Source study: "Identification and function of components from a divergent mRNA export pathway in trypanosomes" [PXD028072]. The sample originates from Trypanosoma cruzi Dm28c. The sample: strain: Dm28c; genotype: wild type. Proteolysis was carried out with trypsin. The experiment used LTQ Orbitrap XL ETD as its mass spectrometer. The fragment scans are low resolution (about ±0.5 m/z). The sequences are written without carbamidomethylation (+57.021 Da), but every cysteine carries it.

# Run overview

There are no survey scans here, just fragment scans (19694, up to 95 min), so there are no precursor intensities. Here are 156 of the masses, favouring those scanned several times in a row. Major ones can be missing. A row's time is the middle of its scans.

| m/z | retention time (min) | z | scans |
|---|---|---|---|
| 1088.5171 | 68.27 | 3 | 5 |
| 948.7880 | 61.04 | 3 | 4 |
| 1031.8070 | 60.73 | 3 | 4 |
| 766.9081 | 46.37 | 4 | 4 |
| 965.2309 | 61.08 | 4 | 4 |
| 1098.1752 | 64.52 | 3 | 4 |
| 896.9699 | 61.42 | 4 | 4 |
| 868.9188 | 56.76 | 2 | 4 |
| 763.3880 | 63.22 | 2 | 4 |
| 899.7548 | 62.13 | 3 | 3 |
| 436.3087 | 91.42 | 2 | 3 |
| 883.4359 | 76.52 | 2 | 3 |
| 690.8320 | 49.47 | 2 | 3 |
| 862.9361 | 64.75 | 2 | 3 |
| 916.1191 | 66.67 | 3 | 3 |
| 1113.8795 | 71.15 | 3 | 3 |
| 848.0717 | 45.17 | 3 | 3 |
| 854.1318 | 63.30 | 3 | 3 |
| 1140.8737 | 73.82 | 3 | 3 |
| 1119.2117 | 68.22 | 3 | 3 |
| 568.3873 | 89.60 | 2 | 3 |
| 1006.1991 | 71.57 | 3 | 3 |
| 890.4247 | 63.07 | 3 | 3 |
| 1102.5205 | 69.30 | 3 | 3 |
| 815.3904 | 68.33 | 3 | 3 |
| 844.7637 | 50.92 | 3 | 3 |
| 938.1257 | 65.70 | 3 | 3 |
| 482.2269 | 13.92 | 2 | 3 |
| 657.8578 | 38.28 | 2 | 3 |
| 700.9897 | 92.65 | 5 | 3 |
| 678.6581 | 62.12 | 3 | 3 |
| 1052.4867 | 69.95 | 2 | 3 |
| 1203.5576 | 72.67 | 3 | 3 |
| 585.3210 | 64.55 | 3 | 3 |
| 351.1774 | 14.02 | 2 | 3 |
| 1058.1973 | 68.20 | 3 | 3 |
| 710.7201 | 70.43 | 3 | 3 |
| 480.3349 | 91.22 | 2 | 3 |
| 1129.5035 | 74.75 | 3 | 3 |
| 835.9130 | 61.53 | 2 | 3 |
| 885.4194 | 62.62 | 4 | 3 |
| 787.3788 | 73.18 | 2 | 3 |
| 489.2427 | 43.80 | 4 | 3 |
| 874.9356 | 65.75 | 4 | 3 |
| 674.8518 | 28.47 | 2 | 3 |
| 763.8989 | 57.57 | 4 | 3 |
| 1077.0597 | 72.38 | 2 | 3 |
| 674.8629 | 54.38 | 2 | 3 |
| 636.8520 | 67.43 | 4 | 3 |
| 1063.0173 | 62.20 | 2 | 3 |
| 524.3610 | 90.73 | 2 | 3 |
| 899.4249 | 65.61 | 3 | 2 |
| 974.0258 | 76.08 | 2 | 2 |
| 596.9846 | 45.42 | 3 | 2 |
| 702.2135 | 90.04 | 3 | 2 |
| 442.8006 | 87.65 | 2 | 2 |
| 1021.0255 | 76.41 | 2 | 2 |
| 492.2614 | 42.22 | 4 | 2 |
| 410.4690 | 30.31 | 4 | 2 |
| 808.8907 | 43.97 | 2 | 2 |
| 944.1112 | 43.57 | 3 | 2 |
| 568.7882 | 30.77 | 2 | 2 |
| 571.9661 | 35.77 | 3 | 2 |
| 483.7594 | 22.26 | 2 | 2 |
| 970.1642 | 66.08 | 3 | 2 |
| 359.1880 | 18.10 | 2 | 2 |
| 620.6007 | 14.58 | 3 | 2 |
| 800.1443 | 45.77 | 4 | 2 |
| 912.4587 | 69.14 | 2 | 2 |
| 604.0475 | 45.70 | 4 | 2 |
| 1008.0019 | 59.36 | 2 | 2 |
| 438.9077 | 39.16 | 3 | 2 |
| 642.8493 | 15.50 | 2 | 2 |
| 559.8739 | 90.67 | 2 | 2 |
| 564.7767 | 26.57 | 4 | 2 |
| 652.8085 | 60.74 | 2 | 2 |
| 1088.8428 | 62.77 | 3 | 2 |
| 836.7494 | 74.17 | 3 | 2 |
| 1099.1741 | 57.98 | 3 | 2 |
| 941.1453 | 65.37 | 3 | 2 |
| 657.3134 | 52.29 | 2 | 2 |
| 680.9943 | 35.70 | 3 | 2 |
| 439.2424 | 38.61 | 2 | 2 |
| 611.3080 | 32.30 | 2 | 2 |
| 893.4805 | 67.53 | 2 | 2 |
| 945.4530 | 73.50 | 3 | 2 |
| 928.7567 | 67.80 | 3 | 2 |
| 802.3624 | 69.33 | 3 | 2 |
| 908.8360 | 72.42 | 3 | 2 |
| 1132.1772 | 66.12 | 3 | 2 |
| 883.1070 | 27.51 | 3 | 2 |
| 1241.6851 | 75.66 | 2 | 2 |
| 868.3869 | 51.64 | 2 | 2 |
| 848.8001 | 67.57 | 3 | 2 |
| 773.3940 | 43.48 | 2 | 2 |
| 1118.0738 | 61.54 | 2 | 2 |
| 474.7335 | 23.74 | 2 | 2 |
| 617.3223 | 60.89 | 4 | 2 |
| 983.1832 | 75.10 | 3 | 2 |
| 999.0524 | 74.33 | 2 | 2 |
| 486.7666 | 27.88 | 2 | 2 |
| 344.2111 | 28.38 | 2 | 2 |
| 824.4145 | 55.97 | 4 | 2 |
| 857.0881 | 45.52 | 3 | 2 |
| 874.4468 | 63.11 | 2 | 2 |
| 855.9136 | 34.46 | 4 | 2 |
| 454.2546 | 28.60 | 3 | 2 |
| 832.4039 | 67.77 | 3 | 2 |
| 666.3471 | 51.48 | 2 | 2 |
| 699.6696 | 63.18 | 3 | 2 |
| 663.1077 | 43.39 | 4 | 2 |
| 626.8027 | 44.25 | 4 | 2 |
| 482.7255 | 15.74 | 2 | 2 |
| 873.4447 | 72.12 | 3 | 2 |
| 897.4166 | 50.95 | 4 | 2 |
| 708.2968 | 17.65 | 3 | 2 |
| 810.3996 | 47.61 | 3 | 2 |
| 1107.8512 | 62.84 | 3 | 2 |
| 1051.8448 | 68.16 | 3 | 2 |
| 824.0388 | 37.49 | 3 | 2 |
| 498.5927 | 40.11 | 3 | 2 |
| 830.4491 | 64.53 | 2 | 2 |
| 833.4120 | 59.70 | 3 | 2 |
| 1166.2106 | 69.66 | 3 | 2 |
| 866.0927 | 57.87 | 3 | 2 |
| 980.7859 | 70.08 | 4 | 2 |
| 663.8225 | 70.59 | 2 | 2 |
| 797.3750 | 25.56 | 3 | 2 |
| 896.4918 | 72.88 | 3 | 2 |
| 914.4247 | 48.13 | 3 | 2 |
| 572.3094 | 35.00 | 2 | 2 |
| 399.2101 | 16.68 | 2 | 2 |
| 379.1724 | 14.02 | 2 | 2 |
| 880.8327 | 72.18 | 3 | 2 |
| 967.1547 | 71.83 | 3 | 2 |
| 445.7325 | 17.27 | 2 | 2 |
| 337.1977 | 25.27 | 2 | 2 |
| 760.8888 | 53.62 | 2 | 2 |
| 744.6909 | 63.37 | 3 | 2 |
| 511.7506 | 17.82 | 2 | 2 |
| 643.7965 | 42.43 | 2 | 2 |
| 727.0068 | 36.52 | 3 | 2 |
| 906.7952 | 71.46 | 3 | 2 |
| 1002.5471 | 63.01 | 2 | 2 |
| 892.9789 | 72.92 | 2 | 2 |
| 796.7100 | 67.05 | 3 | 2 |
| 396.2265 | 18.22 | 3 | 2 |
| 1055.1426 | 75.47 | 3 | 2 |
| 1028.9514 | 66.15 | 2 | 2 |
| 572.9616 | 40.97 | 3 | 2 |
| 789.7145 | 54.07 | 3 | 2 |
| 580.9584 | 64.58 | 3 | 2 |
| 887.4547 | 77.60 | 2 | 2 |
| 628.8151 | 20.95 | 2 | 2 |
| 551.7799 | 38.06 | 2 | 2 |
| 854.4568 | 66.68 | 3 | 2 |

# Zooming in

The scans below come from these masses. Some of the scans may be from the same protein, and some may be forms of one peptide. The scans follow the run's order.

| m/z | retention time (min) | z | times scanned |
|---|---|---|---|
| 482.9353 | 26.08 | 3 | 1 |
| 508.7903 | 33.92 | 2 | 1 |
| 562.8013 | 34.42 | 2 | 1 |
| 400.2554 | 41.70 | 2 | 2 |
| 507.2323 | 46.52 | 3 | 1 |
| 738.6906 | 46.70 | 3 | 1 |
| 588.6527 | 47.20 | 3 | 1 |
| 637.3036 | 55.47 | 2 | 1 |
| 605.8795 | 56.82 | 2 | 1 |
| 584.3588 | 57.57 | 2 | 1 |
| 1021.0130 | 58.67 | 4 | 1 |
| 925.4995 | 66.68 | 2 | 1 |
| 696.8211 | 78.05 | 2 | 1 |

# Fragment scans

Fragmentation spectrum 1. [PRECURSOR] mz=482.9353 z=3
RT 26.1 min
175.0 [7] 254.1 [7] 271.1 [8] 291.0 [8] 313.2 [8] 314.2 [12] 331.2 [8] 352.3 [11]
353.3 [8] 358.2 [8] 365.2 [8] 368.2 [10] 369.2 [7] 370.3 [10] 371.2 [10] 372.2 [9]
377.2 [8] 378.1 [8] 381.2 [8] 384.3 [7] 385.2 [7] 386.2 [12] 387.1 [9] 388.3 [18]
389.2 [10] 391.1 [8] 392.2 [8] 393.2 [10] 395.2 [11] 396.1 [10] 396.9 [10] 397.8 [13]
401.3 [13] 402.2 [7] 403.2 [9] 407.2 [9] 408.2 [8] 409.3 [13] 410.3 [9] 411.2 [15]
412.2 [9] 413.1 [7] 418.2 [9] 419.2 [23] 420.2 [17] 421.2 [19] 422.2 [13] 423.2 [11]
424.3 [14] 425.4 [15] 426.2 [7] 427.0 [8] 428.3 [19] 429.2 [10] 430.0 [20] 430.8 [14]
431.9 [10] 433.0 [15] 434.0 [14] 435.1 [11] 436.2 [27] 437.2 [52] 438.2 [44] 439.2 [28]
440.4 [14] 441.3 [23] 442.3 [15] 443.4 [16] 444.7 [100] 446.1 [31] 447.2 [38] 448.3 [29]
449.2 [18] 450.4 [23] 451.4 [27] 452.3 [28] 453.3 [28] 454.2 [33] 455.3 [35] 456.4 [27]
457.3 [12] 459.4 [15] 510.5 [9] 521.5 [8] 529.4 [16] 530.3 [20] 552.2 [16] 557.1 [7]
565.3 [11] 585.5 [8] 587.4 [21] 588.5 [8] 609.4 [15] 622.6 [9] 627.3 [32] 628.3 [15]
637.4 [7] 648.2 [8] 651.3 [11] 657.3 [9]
Top hit: DRRPPPTPAANVR - 0.99
Source protein: Trans-sialidase (C4B63_26g280, A0A2V2VDU1)
Matched peaks:
ion	m/z
y1+ +R	175.0
y3+ +NV	388.3
y6+ +PAA	627.3
y10++	510.5
y12+++ +RR	444.7
b3+ +DRR	428.3
b11++	587.4
b2-H2O+	254.1
y4+ or b8++	459.4
y5+ or b10++	530.3
y6+ iso1	628.3

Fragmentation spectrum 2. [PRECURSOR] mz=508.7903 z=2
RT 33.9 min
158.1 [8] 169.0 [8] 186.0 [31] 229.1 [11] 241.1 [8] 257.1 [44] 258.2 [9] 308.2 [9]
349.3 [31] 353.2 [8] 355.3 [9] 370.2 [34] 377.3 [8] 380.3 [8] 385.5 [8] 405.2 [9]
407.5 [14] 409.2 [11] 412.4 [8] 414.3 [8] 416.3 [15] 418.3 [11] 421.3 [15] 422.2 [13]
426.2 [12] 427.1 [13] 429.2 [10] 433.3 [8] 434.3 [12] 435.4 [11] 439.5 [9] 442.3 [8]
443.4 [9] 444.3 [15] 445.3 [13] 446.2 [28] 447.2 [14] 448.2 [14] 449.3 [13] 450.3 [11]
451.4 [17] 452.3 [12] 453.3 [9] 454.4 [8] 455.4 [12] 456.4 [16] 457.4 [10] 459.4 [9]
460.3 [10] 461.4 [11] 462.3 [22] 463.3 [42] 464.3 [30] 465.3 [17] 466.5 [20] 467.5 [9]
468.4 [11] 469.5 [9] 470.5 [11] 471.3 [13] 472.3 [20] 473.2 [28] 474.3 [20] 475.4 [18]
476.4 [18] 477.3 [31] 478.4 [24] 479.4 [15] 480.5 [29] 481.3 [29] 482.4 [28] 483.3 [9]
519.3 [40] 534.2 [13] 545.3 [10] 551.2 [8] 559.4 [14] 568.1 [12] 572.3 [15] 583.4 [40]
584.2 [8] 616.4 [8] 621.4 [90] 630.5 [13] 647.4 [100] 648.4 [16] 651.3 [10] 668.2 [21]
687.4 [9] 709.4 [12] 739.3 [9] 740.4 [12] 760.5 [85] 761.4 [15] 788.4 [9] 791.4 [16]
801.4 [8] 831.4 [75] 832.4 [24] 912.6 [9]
Top hit: NAAIQGITTK - 0.99
Source protein: PCI domain-containing protein (TCDM_05619, V5BDS8)
Matched peaks:
ion	m/z
y3+ +TTK	349.3
y4+ +I	462.3
y5+ +G	519.3
y6+ +Q	647.4
y7+ +I	760.5
y8+ +A	831.4
b2+ +NA	186.0
b3+ +A	257.1
b4+ +I	370.2
y4-H2O+	444.3
b2-NH3+	169.0
b4-NH3+	353.2
b7-NH3+	651.3
a2+	158.1
a3+	229.1
y6+ iso1	648.4
y7+ iso1	761.4
y8+ iso1	832.4

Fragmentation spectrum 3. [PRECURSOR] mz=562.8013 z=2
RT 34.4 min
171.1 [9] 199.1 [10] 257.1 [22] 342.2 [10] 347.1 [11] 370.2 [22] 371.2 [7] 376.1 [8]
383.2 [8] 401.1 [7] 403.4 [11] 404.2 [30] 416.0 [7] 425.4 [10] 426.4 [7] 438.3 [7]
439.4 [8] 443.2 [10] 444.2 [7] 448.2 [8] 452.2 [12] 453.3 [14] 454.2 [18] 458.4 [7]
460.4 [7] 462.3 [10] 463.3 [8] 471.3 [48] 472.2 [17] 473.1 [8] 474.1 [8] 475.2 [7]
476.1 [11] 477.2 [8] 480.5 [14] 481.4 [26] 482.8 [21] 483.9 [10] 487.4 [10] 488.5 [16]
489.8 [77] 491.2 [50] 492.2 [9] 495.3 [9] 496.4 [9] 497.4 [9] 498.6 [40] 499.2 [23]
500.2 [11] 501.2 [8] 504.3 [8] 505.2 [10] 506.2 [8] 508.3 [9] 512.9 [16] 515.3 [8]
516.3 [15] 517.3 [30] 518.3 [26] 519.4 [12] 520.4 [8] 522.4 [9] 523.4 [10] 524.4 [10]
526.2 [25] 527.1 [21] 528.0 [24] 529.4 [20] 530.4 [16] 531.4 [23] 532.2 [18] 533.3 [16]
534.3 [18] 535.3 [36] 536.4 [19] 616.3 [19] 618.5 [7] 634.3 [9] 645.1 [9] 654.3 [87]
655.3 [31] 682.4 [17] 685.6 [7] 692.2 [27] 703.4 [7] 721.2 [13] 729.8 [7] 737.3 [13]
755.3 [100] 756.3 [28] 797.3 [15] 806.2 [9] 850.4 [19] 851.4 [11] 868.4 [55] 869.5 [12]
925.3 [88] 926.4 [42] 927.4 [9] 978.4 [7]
Top hit: GAQLTYSGTVK - 0.99
Source protein: RESC1/2 CYTH-like domain-containing protein (TCDM_02546, V5BVS4)
Matched peaks:
ion	m/z
y3+ +TVK	347.1
y4+ +G	404.2
y5+ +S	491.2
y6+ +Y	654.3
y7+ +T	755.3
y8+ +L	868.4
y9++ +Q	498.6
y10++ +A	534.3
b3+ +GAQ	257.1
b4+ +L	370.2
b5+ +T	471.3
b6+ +Y	634.3
b7+ +S	721.2
b10+ +GTV	978.4
y8-H2O+	850.4
b5-NH3+	454.2
b7-H2O+	703.4
b4+ iso1	371.2
b5+ iso1	472.2
y5+ iso1	492.2
y6+ iso1	655.3
y7+ iso1	756.3
y8-H2O+ iso1	851.4
y8+ iso1	869.5

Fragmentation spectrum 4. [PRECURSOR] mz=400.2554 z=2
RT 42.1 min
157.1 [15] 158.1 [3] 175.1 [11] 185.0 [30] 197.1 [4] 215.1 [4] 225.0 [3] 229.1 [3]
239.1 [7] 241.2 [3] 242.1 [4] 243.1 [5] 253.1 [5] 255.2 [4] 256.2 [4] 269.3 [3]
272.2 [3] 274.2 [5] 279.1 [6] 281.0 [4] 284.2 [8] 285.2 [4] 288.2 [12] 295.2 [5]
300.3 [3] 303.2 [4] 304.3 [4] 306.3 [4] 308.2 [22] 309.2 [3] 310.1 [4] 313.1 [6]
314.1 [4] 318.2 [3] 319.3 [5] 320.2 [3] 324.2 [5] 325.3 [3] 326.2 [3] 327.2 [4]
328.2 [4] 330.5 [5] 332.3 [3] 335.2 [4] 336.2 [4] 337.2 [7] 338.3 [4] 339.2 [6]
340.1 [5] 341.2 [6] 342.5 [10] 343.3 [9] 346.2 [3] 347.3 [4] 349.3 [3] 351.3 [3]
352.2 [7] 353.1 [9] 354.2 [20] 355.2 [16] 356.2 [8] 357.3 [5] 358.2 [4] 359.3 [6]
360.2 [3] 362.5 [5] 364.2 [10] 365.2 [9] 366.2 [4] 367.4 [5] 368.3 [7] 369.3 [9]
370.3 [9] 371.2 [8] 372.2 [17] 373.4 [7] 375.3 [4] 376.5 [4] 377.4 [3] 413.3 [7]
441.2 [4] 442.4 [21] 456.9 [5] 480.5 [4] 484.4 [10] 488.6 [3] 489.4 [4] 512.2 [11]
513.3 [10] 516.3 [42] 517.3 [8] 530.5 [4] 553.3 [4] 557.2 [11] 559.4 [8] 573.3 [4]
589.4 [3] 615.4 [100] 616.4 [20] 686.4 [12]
Top hit: LAVEVIR - 0.98
Source protein: PCI domain-containing protein (TCDM_05619, V5BDS8)
Matched peaks:
ion	m/z
y1+ +R	175.1
y2+ +I	288.2
y4+ +EV	516.3
y5+ +V	615.4
y5++	308.2
y6+ +A	686.4
b2+ +LA	185.0
b3+ +V	284.2
b4+ +E	413.3
b5+ +V	512.2
y3-NH3+	370.3
a2+ or y1-H2O+	157.1
y4+ iso1	517.3
y5+ iso1	616.4

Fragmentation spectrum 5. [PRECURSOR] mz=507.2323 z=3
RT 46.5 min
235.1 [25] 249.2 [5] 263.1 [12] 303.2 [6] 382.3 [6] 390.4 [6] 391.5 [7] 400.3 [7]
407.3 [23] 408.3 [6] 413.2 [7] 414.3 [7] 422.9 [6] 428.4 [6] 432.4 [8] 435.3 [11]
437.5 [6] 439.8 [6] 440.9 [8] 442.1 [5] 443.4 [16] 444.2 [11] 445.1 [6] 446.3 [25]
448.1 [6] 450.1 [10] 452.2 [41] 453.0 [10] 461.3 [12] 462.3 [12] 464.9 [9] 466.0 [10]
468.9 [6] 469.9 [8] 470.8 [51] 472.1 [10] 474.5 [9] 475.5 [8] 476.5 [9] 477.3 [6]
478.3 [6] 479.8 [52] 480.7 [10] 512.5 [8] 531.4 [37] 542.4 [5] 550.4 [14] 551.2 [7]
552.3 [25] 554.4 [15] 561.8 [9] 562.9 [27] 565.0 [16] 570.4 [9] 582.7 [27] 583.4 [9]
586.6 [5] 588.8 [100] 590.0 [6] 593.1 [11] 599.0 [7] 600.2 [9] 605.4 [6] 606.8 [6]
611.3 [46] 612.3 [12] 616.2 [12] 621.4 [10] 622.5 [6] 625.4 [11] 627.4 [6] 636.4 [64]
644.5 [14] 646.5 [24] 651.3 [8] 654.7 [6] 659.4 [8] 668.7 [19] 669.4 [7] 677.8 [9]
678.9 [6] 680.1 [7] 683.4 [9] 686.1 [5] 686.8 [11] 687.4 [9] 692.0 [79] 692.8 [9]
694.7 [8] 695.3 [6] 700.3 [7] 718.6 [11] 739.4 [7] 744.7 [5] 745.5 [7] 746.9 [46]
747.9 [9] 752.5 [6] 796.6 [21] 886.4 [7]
Top hit: M[Oxidation]TFTHFQGFMTR - 0.99
Source protein: Putative cytochrome c1, heme protein, mitochondrial (C4B63_87g12, A0A2V2UU99)
Matched peaks:
ion	m/z
y3+ +MTR	407.3
y4+ +F	554.4
y5+ +G	611.3
y6+ +Q	739.4
y7+ +F	886.4
y8++ +H	512.5
y9++ +T	562.9
y10++ +F	636.4
y11++ +T	686.8
b2+ +M[Oxidation]T	249.2
y3+ iso1	408.3
y5+ iso1	612.3

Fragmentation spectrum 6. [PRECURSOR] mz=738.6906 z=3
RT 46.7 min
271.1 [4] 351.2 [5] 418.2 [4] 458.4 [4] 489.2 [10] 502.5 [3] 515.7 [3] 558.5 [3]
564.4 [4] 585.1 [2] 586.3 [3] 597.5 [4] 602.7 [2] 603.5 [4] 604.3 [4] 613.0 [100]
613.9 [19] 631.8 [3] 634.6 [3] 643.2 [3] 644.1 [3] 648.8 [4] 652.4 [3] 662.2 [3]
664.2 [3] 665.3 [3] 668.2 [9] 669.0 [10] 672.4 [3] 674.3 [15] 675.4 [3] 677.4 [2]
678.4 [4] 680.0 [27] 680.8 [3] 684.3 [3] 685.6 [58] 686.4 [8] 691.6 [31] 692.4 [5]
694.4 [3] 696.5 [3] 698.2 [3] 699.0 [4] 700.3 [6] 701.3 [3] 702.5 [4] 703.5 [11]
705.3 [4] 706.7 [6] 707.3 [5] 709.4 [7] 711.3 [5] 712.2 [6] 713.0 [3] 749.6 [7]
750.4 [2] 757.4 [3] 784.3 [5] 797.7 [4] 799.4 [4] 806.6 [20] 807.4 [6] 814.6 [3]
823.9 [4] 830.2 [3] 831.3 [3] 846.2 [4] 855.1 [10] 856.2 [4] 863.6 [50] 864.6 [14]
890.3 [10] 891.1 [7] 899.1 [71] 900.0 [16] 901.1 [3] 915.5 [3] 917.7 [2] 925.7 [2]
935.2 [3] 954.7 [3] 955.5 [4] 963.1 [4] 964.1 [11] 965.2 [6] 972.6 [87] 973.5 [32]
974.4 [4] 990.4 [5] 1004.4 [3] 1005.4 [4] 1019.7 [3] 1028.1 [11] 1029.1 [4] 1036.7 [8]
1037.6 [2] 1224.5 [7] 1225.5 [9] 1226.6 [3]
Top hit: AAQFANNGSEPPDLQHSVFGK - 0.99
Source protein: Putative cytochrome c1, heme protein, mitochondrial (C4B63_87g12, A0A2V2UU99)
Matched peaks:
ion	m/z
y3+ +FGK	351.2
y6+ +HSV	674.3
y8+ +LQ	915.5
y11++ +PPD	613.0
y15++	806.6
y16++ +N	863.6
y17++ +A	899.1
y18++ +F	972.6
y19++ +Q	1036.7
y19+++	691.6
b3+ +AAQ	271.1
b4+ +F	418.2
b5+ +A	489.2
b10+	990.4
y17-H2O++ or y17-NH3++	890.3
y6+ iso1	675.4

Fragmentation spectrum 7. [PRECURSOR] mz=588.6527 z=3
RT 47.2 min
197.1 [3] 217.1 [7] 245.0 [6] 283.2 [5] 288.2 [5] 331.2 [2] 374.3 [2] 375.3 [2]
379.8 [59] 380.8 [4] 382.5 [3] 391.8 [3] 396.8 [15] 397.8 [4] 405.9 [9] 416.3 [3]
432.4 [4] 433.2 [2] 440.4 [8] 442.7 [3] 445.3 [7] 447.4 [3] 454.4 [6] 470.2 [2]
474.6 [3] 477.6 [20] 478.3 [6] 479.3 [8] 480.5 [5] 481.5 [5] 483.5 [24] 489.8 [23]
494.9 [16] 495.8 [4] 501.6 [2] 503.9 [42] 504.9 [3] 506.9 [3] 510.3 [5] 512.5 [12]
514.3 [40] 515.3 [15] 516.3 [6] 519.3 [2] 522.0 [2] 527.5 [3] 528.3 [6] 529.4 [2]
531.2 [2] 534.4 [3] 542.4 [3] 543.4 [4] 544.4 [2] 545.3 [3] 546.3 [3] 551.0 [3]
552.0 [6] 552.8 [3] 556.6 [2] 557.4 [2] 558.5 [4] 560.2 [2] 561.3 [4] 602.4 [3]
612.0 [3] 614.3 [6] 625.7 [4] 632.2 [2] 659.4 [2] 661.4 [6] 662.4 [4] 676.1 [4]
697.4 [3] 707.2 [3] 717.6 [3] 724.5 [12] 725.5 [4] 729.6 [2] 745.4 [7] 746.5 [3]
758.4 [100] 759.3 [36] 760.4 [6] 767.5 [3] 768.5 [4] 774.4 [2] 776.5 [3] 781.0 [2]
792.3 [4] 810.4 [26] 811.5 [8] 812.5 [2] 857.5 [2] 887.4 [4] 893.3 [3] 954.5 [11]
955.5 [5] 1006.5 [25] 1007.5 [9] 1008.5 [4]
Top hit: PGKPTDTLPVPFPNQR - 0.99
Source protein: Putative cytochrome c1, heme protein, mitochondrial (C4B63_87g12, A0A2V2UU99)
Matched peaks:
ion	m/z
y4+	514.3
y6+ +PF	758.4
y6++	379.8
y8+ +PV	954.5
y8++	477.6
b3+ +PGK	283.2
b7+	697.4
b8+ +L	810.4
b8++	405.9
b10+ +PV	1006.5
b10++	503.9
b8-H2O++	396.8
b10-H2O++	494.9
y4+ iso1	515.3
y6+ iso1	759.3
b8+ iso1	811.5
y8+ iso1	955.5
b10+ iso1	1007.5

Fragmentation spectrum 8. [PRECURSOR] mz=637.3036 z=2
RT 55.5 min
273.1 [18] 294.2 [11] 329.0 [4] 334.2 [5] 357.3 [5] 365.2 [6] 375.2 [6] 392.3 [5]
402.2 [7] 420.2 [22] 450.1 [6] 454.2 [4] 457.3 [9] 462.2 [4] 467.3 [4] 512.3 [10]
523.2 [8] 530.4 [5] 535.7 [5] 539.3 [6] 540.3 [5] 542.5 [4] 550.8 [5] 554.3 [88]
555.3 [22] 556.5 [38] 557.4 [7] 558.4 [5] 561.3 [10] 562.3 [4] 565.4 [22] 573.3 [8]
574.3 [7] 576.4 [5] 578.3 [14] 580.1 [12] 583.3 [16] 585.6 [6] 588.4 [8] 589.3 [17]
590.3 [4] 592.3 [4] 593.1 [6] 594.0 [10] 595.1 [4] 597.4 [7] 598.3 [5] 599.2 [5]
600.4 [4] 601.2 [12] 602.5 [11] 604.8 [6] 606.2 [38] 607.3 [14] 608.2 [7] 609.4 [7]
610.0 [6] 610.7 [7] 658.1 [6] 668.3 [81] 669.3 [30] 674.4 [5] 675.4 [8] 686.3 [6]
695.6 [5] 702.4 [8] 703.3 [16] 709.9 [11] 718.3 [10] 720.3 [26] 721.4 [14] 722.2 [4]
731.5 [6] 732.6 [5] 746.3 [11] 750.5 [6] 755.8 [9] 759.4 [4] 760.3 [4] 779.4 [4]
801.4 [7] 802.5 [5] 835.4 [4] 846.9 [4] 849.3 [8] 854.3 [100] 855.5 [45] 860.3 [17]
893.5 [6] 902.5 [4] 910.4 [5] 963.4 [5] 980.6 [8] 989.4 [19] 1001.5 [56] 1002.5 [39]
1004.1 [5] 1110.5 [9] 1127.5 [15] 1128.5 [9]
Top hit: SGQFWNPYFK - 0.99
Source protein: Putative cytochrome c1, heme protein, mitochondrial (C4B63_87g12, A0A2V2UU99)
Matched peaks:
ion	m/z
y2+ +FK	294.2
y3+ +Y	457.3
y4+ +P	554.3
y5+ +N	668.3
y6+ +W	854.3
y7+ +F	1001.5
y8++ +Q	565.4
y9++ +G	594.0
b3+ +SGQ	273.1
b4+ +F	420.2
b5+ +W	606.2
b6+ +N	720.3
b9+ +PYF	1127.5
b4-H2O+	402.2
b5-NH3+	589.3
b6-NH3+	703.3
b8-NH3+	963.4
b9-NH3+	1110.5
y4+ iso1	555.3
b5-NH3+ iso1	590.3
b5+ iso1	607.3
y5+ iso1	669.3
b6+ iso1	721.4
y6+ iso1	855.5
y7+ iso1	1002.5
b9+ iso1	1128.5

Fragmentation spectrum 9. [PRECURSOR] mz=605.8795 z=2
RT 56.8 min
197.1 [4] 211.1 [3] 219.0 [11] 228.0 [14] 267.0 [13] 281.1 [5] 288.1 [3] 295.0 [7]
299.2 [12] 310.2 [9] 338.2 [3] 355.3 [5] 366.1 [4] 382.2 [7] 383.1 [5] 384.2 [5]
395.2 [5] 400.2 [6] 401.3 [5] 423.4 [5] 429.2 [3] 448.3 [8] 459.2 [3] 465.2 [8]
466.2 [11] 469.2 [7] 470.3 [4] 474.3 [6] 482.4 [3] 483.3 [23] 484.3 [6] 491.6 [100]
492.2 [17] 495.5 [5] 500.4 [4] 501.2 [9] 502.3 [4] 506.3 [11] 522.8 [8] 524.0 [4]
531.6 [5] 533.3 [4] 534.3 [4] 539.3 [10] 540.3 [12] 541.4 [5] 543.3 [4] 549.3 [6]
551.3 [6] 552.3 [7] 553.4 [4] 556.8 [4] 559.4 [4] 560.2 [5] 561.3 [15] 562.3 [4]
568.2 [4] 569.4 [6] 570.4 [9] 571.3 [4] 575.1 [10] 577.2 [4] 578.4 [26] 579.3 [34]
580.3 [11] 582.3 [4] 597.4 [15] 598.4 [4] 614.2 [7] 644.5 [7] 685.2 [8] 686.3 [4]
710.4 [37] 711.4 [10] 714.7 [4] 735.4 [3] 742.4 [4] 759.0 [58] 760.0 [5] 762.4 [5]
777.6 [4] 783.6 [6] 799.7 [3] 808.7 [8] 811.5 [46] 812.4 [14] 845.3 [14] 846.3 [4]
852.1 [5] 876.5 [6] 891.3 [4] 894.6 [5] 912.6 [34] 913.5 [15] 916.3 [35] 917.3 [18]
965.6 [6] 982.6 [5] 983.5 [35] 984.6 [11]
Top hit: INATTIPVLLR - 0.99
Source protein: PCI domain-containing protein (TCDM_05619, V5BDS8)
Matched peaks:
ion	m/z
y2+ +LR	288.1
y4+ +VL	500.4
y5+ +P	597.4
y6+ +I	710.4
y7+ +T	811.5
y8+ +T	912.6
y9+ +A	983.5
y9++	492.2
b2+ +IN	228.0
b4+ +AT	400.2
b5+ +T	501.2
b6+ +I	614.2
y8-H2O+	894.6
y9-H2O+	965.6
y10-H2O++	540.3
b2-NH3+	211.1
b3-H2O+	281.1
b4-H2O+	382.2
b3+ or y5++	299.2
b5+ iso1	502.3
y5+ iso1	598.4
y7+ iso1	812.4
y8+ iso1	913.5
y9+ iso1	984.6

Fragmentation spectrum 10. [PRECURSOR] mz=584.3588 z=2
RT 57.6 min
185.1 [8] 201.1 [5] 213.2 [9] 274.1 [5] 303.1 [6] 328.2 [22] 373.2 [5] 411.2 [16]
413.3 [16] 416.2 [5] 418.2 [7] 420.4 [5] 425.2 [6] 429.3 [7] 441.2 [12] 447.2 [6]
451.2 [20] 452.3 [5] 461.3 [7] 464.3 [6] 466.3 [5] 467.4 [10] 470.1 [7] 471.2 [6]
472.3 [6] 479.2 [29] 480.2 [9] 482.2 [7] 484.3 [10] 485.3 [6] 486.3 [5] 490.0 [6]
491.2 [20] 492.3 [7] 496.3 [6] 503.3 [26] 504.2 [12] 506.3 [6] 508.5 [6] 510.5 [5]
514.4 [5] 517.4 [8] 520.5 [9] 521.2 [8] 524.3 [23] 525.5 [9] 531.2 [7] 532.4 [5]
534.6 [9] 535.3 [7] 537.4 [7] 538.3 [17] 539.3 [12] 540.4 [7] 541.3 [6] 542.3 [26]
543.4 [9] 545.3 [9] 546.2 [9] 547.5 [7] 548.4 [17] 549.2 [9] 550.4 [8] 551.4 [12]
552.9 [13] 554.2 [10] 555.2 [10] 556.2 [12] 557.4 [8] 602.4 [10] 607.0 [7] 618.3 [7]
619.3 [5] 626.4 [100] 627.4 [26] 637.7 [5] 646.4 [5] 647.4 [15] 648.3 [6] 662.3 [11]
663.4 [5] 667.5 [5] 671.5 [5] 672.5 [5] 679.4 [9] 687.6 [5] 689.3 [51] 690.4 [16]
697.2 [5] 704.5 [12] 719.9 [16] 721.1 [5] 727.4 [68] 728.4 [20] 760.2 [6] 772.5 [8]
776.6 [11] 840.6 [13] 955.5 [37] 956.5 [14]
Top hit: VLDITPLIQR - 0.99
Source protein: Cytochrome b5 domain-containing protein 1 (C3747_117g84, A0A2V2WCH7)
Matched peaks:
ion	m/z
y2+ +QR	303.1
y3+ +I	416.2
y5+ +PL	626.4
y6+ +T	727.4
y7+ +I	840.6
y8+ +D	955.5
b2+ +VL	213.2
b3+ +D	328.2
b4+ +I	441.2
b5+ +T	542.3
b5-H2O+	524.3
a2+	185.1
a4+	413.3
b5-H2O+ iso1	525.5
b5+ iso1	543.4
y5+ iso1	627.4
y6+ iso1	728.4
y8+ iso1	956.5

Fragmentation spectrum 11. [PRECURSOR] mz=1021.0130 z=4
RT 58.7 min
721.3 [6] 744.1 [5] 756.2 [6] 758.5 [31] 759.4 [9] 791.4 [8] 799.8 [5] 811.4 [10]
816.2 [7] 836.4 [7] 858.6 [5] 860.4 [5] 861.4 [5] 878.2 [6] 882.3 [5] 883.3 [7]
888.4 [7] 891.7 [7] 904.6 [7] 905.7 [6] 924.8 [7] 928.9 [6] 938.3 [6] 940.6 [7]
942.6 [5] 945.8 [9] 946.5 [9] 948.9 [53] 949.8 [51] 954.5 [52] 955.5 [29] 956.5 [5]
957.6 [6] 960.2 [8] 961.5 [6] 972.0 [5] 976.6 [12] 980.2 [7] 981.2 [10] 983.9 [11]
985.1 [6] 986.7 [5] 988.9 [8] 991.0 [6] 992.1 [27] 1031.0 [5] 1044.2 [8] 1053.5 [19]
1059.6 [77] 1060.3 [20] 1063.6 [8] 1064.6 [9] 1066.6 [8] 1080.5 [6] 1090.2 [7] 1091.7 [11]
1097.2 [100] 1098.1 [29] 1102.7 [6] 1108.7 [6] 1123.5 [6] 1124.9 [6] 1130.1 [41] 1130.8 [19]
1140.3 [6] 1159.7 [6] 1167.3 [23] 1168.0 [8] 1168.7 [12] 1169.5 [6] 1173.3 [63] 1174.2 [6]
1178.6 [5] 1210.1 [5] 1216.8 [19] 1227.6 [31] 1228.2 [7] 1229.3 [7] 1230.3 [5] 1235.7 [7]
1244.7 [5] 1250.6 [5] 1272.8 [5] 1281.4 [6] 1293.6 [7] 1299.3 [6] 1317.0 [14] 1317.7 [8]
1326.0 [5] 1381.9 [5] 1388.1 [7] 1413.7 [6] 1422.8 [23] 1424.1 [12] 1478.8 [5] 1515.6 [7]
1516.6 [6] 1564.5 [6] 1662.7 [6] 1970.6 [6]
Top hit: LASQYEVIDSEPDAEGMLNPRPGKPTDTLPVPFPNQR via the M+2 peak - 0.90
Source protein: Putative cytochrome c1, heme protein, mitochondrial (C4B63_87g12, A0A2V2UU99)
Matched peaks:
ion	m/z
y6+	758.5
y8+ +PV	954.5
y10+ +TL	1168.7
y22++	1216.8
y22+++	811.4
y23++ +E	1281.4
y24++ +A	1317.0
y26++ +PD	1422.8
y26+++	948.9
y27+++ +E	992.1
y29+++ +DS	1059.6
y30+++ +I	1097.2
y31+++ +V	1130.1
y32+++ +E	1173.3
y33+++ +Y	1227.6
b7+	791.4
b8+ +I	904.6
b20++	1080.5
y6+ iso1	759.4
y8+ iso1	955.5
y10+ iso1	1169.5

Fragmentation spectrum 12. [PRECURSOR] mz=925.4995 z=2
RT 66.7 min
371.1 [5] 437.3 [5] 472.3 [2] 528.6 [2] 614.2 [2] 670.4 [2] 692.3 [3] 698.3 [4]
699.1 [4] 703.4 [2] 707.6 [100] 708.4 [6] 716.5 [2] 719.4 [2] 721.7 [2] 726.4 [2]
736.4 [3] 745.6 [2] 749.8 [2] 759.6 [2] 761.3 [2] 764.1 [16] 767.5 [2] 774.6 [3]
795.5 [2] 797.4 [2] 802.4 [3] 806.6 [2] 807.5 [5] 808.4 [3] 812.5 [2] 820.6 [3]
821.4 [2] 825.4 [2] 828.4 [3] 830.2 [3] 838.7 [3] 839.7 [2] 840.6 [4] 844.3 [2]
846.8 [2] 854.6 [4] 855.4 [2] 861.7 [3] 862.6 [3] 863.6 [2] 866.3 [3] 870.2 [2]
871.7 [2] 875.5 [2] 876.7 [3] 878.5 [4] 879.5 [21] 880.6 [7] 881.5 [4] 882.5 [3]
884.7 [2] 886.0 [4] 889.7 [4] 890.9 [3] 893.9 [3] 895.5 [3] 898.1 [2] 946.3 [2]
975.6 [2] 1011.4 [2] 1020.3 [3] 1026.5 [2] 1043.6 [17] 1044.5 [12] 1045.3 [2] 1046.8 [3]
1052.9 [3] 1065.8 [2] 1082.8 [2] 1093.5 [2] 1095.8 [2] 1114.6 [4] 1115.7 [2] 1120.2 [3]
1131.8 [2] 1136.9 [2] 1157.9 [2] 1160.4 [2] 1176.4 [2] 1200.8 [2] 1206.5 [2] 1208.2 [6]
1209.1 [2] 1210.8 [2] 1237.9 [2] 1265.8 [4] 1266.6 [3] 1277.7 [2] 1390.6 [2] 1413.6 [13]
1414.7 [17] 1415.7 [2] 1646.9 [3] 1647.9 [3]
Top hit: [Gln->pyro-Glu]-QVLLPSDAPATATAEVVGK - 0.99
Source protein: Trans-sialidase (C4B63_26g280, A0A2V2VDU1)
Matched peaks:
ion	m/z
y7+	703.4
y11+	1043.6
y12+ +A	1114.6
y15+ +PSD	1413.6
y15++	707.6
y16++ +L	764.1
y17++ +L	820.6
b4+	437.3
b7+ +PSD	736.4
b8+ +A	807.5
b17+	1646.9
b8+ iso1	808.4
y11+ iso1	1044.5
y12+ iso1	1115.7
b17+ iso1	1647.9

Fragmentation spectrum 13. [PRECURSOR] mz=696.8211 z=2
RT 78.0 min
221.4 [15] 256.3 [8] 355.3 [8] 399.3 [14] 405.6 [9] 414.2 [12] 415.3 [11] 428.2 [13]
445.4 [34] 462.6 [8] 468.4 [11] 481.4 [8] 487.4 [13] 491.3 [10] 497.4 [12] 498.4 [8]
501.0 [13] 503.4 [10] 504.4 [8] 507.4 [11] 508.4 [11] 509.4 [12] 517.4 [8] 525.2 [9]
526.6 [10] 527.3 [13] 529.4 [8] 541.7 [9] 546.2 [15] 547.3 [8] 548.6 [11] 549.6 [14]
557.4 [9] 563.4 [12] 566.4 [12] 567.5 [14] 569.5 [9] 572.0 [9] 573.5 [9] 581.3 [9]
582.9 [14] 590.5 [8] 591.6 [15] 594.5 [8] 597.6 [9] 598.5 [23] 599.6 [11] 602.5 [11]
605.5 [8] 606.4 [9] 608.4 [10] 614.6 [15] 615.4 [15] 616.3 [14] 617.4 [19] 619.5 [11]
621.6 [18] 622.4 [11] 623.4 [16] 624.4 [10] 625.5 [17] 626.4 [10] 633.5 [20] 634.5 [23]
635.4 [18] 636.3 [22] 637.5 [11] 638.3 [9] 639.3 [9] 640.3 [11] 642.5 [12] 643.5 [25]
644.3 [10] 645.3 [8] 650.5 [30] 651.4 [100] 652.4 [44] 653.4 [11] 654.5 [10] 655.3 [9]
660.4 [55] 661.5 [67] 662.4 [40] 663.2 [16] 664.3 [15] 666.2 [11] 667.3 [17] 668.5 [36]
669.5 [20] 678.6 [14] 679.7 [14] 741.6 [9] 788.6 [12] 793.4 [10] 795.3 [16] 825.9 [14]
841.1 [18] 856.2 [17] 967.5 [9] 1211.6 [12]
Top hit: unassigned

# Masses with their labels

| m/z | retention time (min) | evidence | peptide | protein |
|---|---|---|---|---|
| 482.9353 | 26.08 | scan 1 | DRRPPPTPAANVR | Trans-sialidase (A0A2V2VDU1) |
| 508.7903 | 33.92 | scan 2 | NAAIQGITTK | PCI domain-containing protein (V5BDS8) |
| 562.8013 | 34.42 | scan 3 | GAQLTYSGTVK | RESC1/2 CYTH-like domain-containing protein (V5BVS4) |
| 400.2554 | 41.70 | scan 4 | LAVEVIR | PCI domain-containing protein (V5BDS8) |
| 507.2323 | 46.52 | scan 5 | M[Oxidation]TFTHFQGFMTR | Putative cytochrome c1, heme protein, mitochondrial (A0A2V2UU99) |
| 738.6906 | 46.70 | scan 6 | AAQFANNGSEPPDLQHSVFGK | Putative cytochrome c1, heme protein, mitochondrial (A0A2V2UU99) |
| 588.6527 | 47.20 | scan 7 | PGKPTDTLPVPFPNQR | Putative cytochrome c1, heme protein, mitochondrial (A0A2V2UU99) |
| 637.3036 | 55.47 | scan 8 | SGQFWNPYFK | Putative cytochrome c1, heme protein, mitochondrial (A0A2V2UU99) |
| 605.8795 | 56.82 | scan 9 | INATTIPVLLR | PCI domain-containing protein (V5BDS8) |
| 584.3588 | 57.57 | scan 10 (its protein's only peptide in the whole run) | VLDITPLIQR | Cytochrome b5 domain-containing protein 1 (A0A2V2WCH7) (rests on one peptide) |
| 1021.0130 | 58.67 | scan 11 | LASQYEVIDSEPDAEGMLNPRPGKPTDTLPVPFPNQR via the M+2 peak | Putative cytochrome c1, heme protein, mitochondrial (A0A2V2UU99) |
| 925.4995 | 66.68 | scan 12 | [Gln->pyro-Glu]-QVLLPSDAPATATAEVVGK | Trans-sialidase (A0A2V2VDU1) |
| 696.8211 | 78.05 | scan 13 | unknown | - |

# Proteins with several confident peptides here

- Scans 1 and 12: 2 peptides of Trans-sialidase (C4B63_26g280, A0A2V2VDU1). These scans cover residues 127-145 and 236-248 of its 316 residues.
- Scans 2, 4 and 9: 3 peptides of PCI domain-containing protein (TCDM_05619, V5BDS8). These scans cover residues 32-42, 74-80 and 542-551 of its 715 residues.
- Scans 5, 6, 7, 8 and 11: 5 peptides of Putative cytochrome c1, heme protein, mitochondrial (C4B63_87g12, A0A2V2UU99). These scans cover residues 52-63, 69-126 and 159-168 of its 258 residues.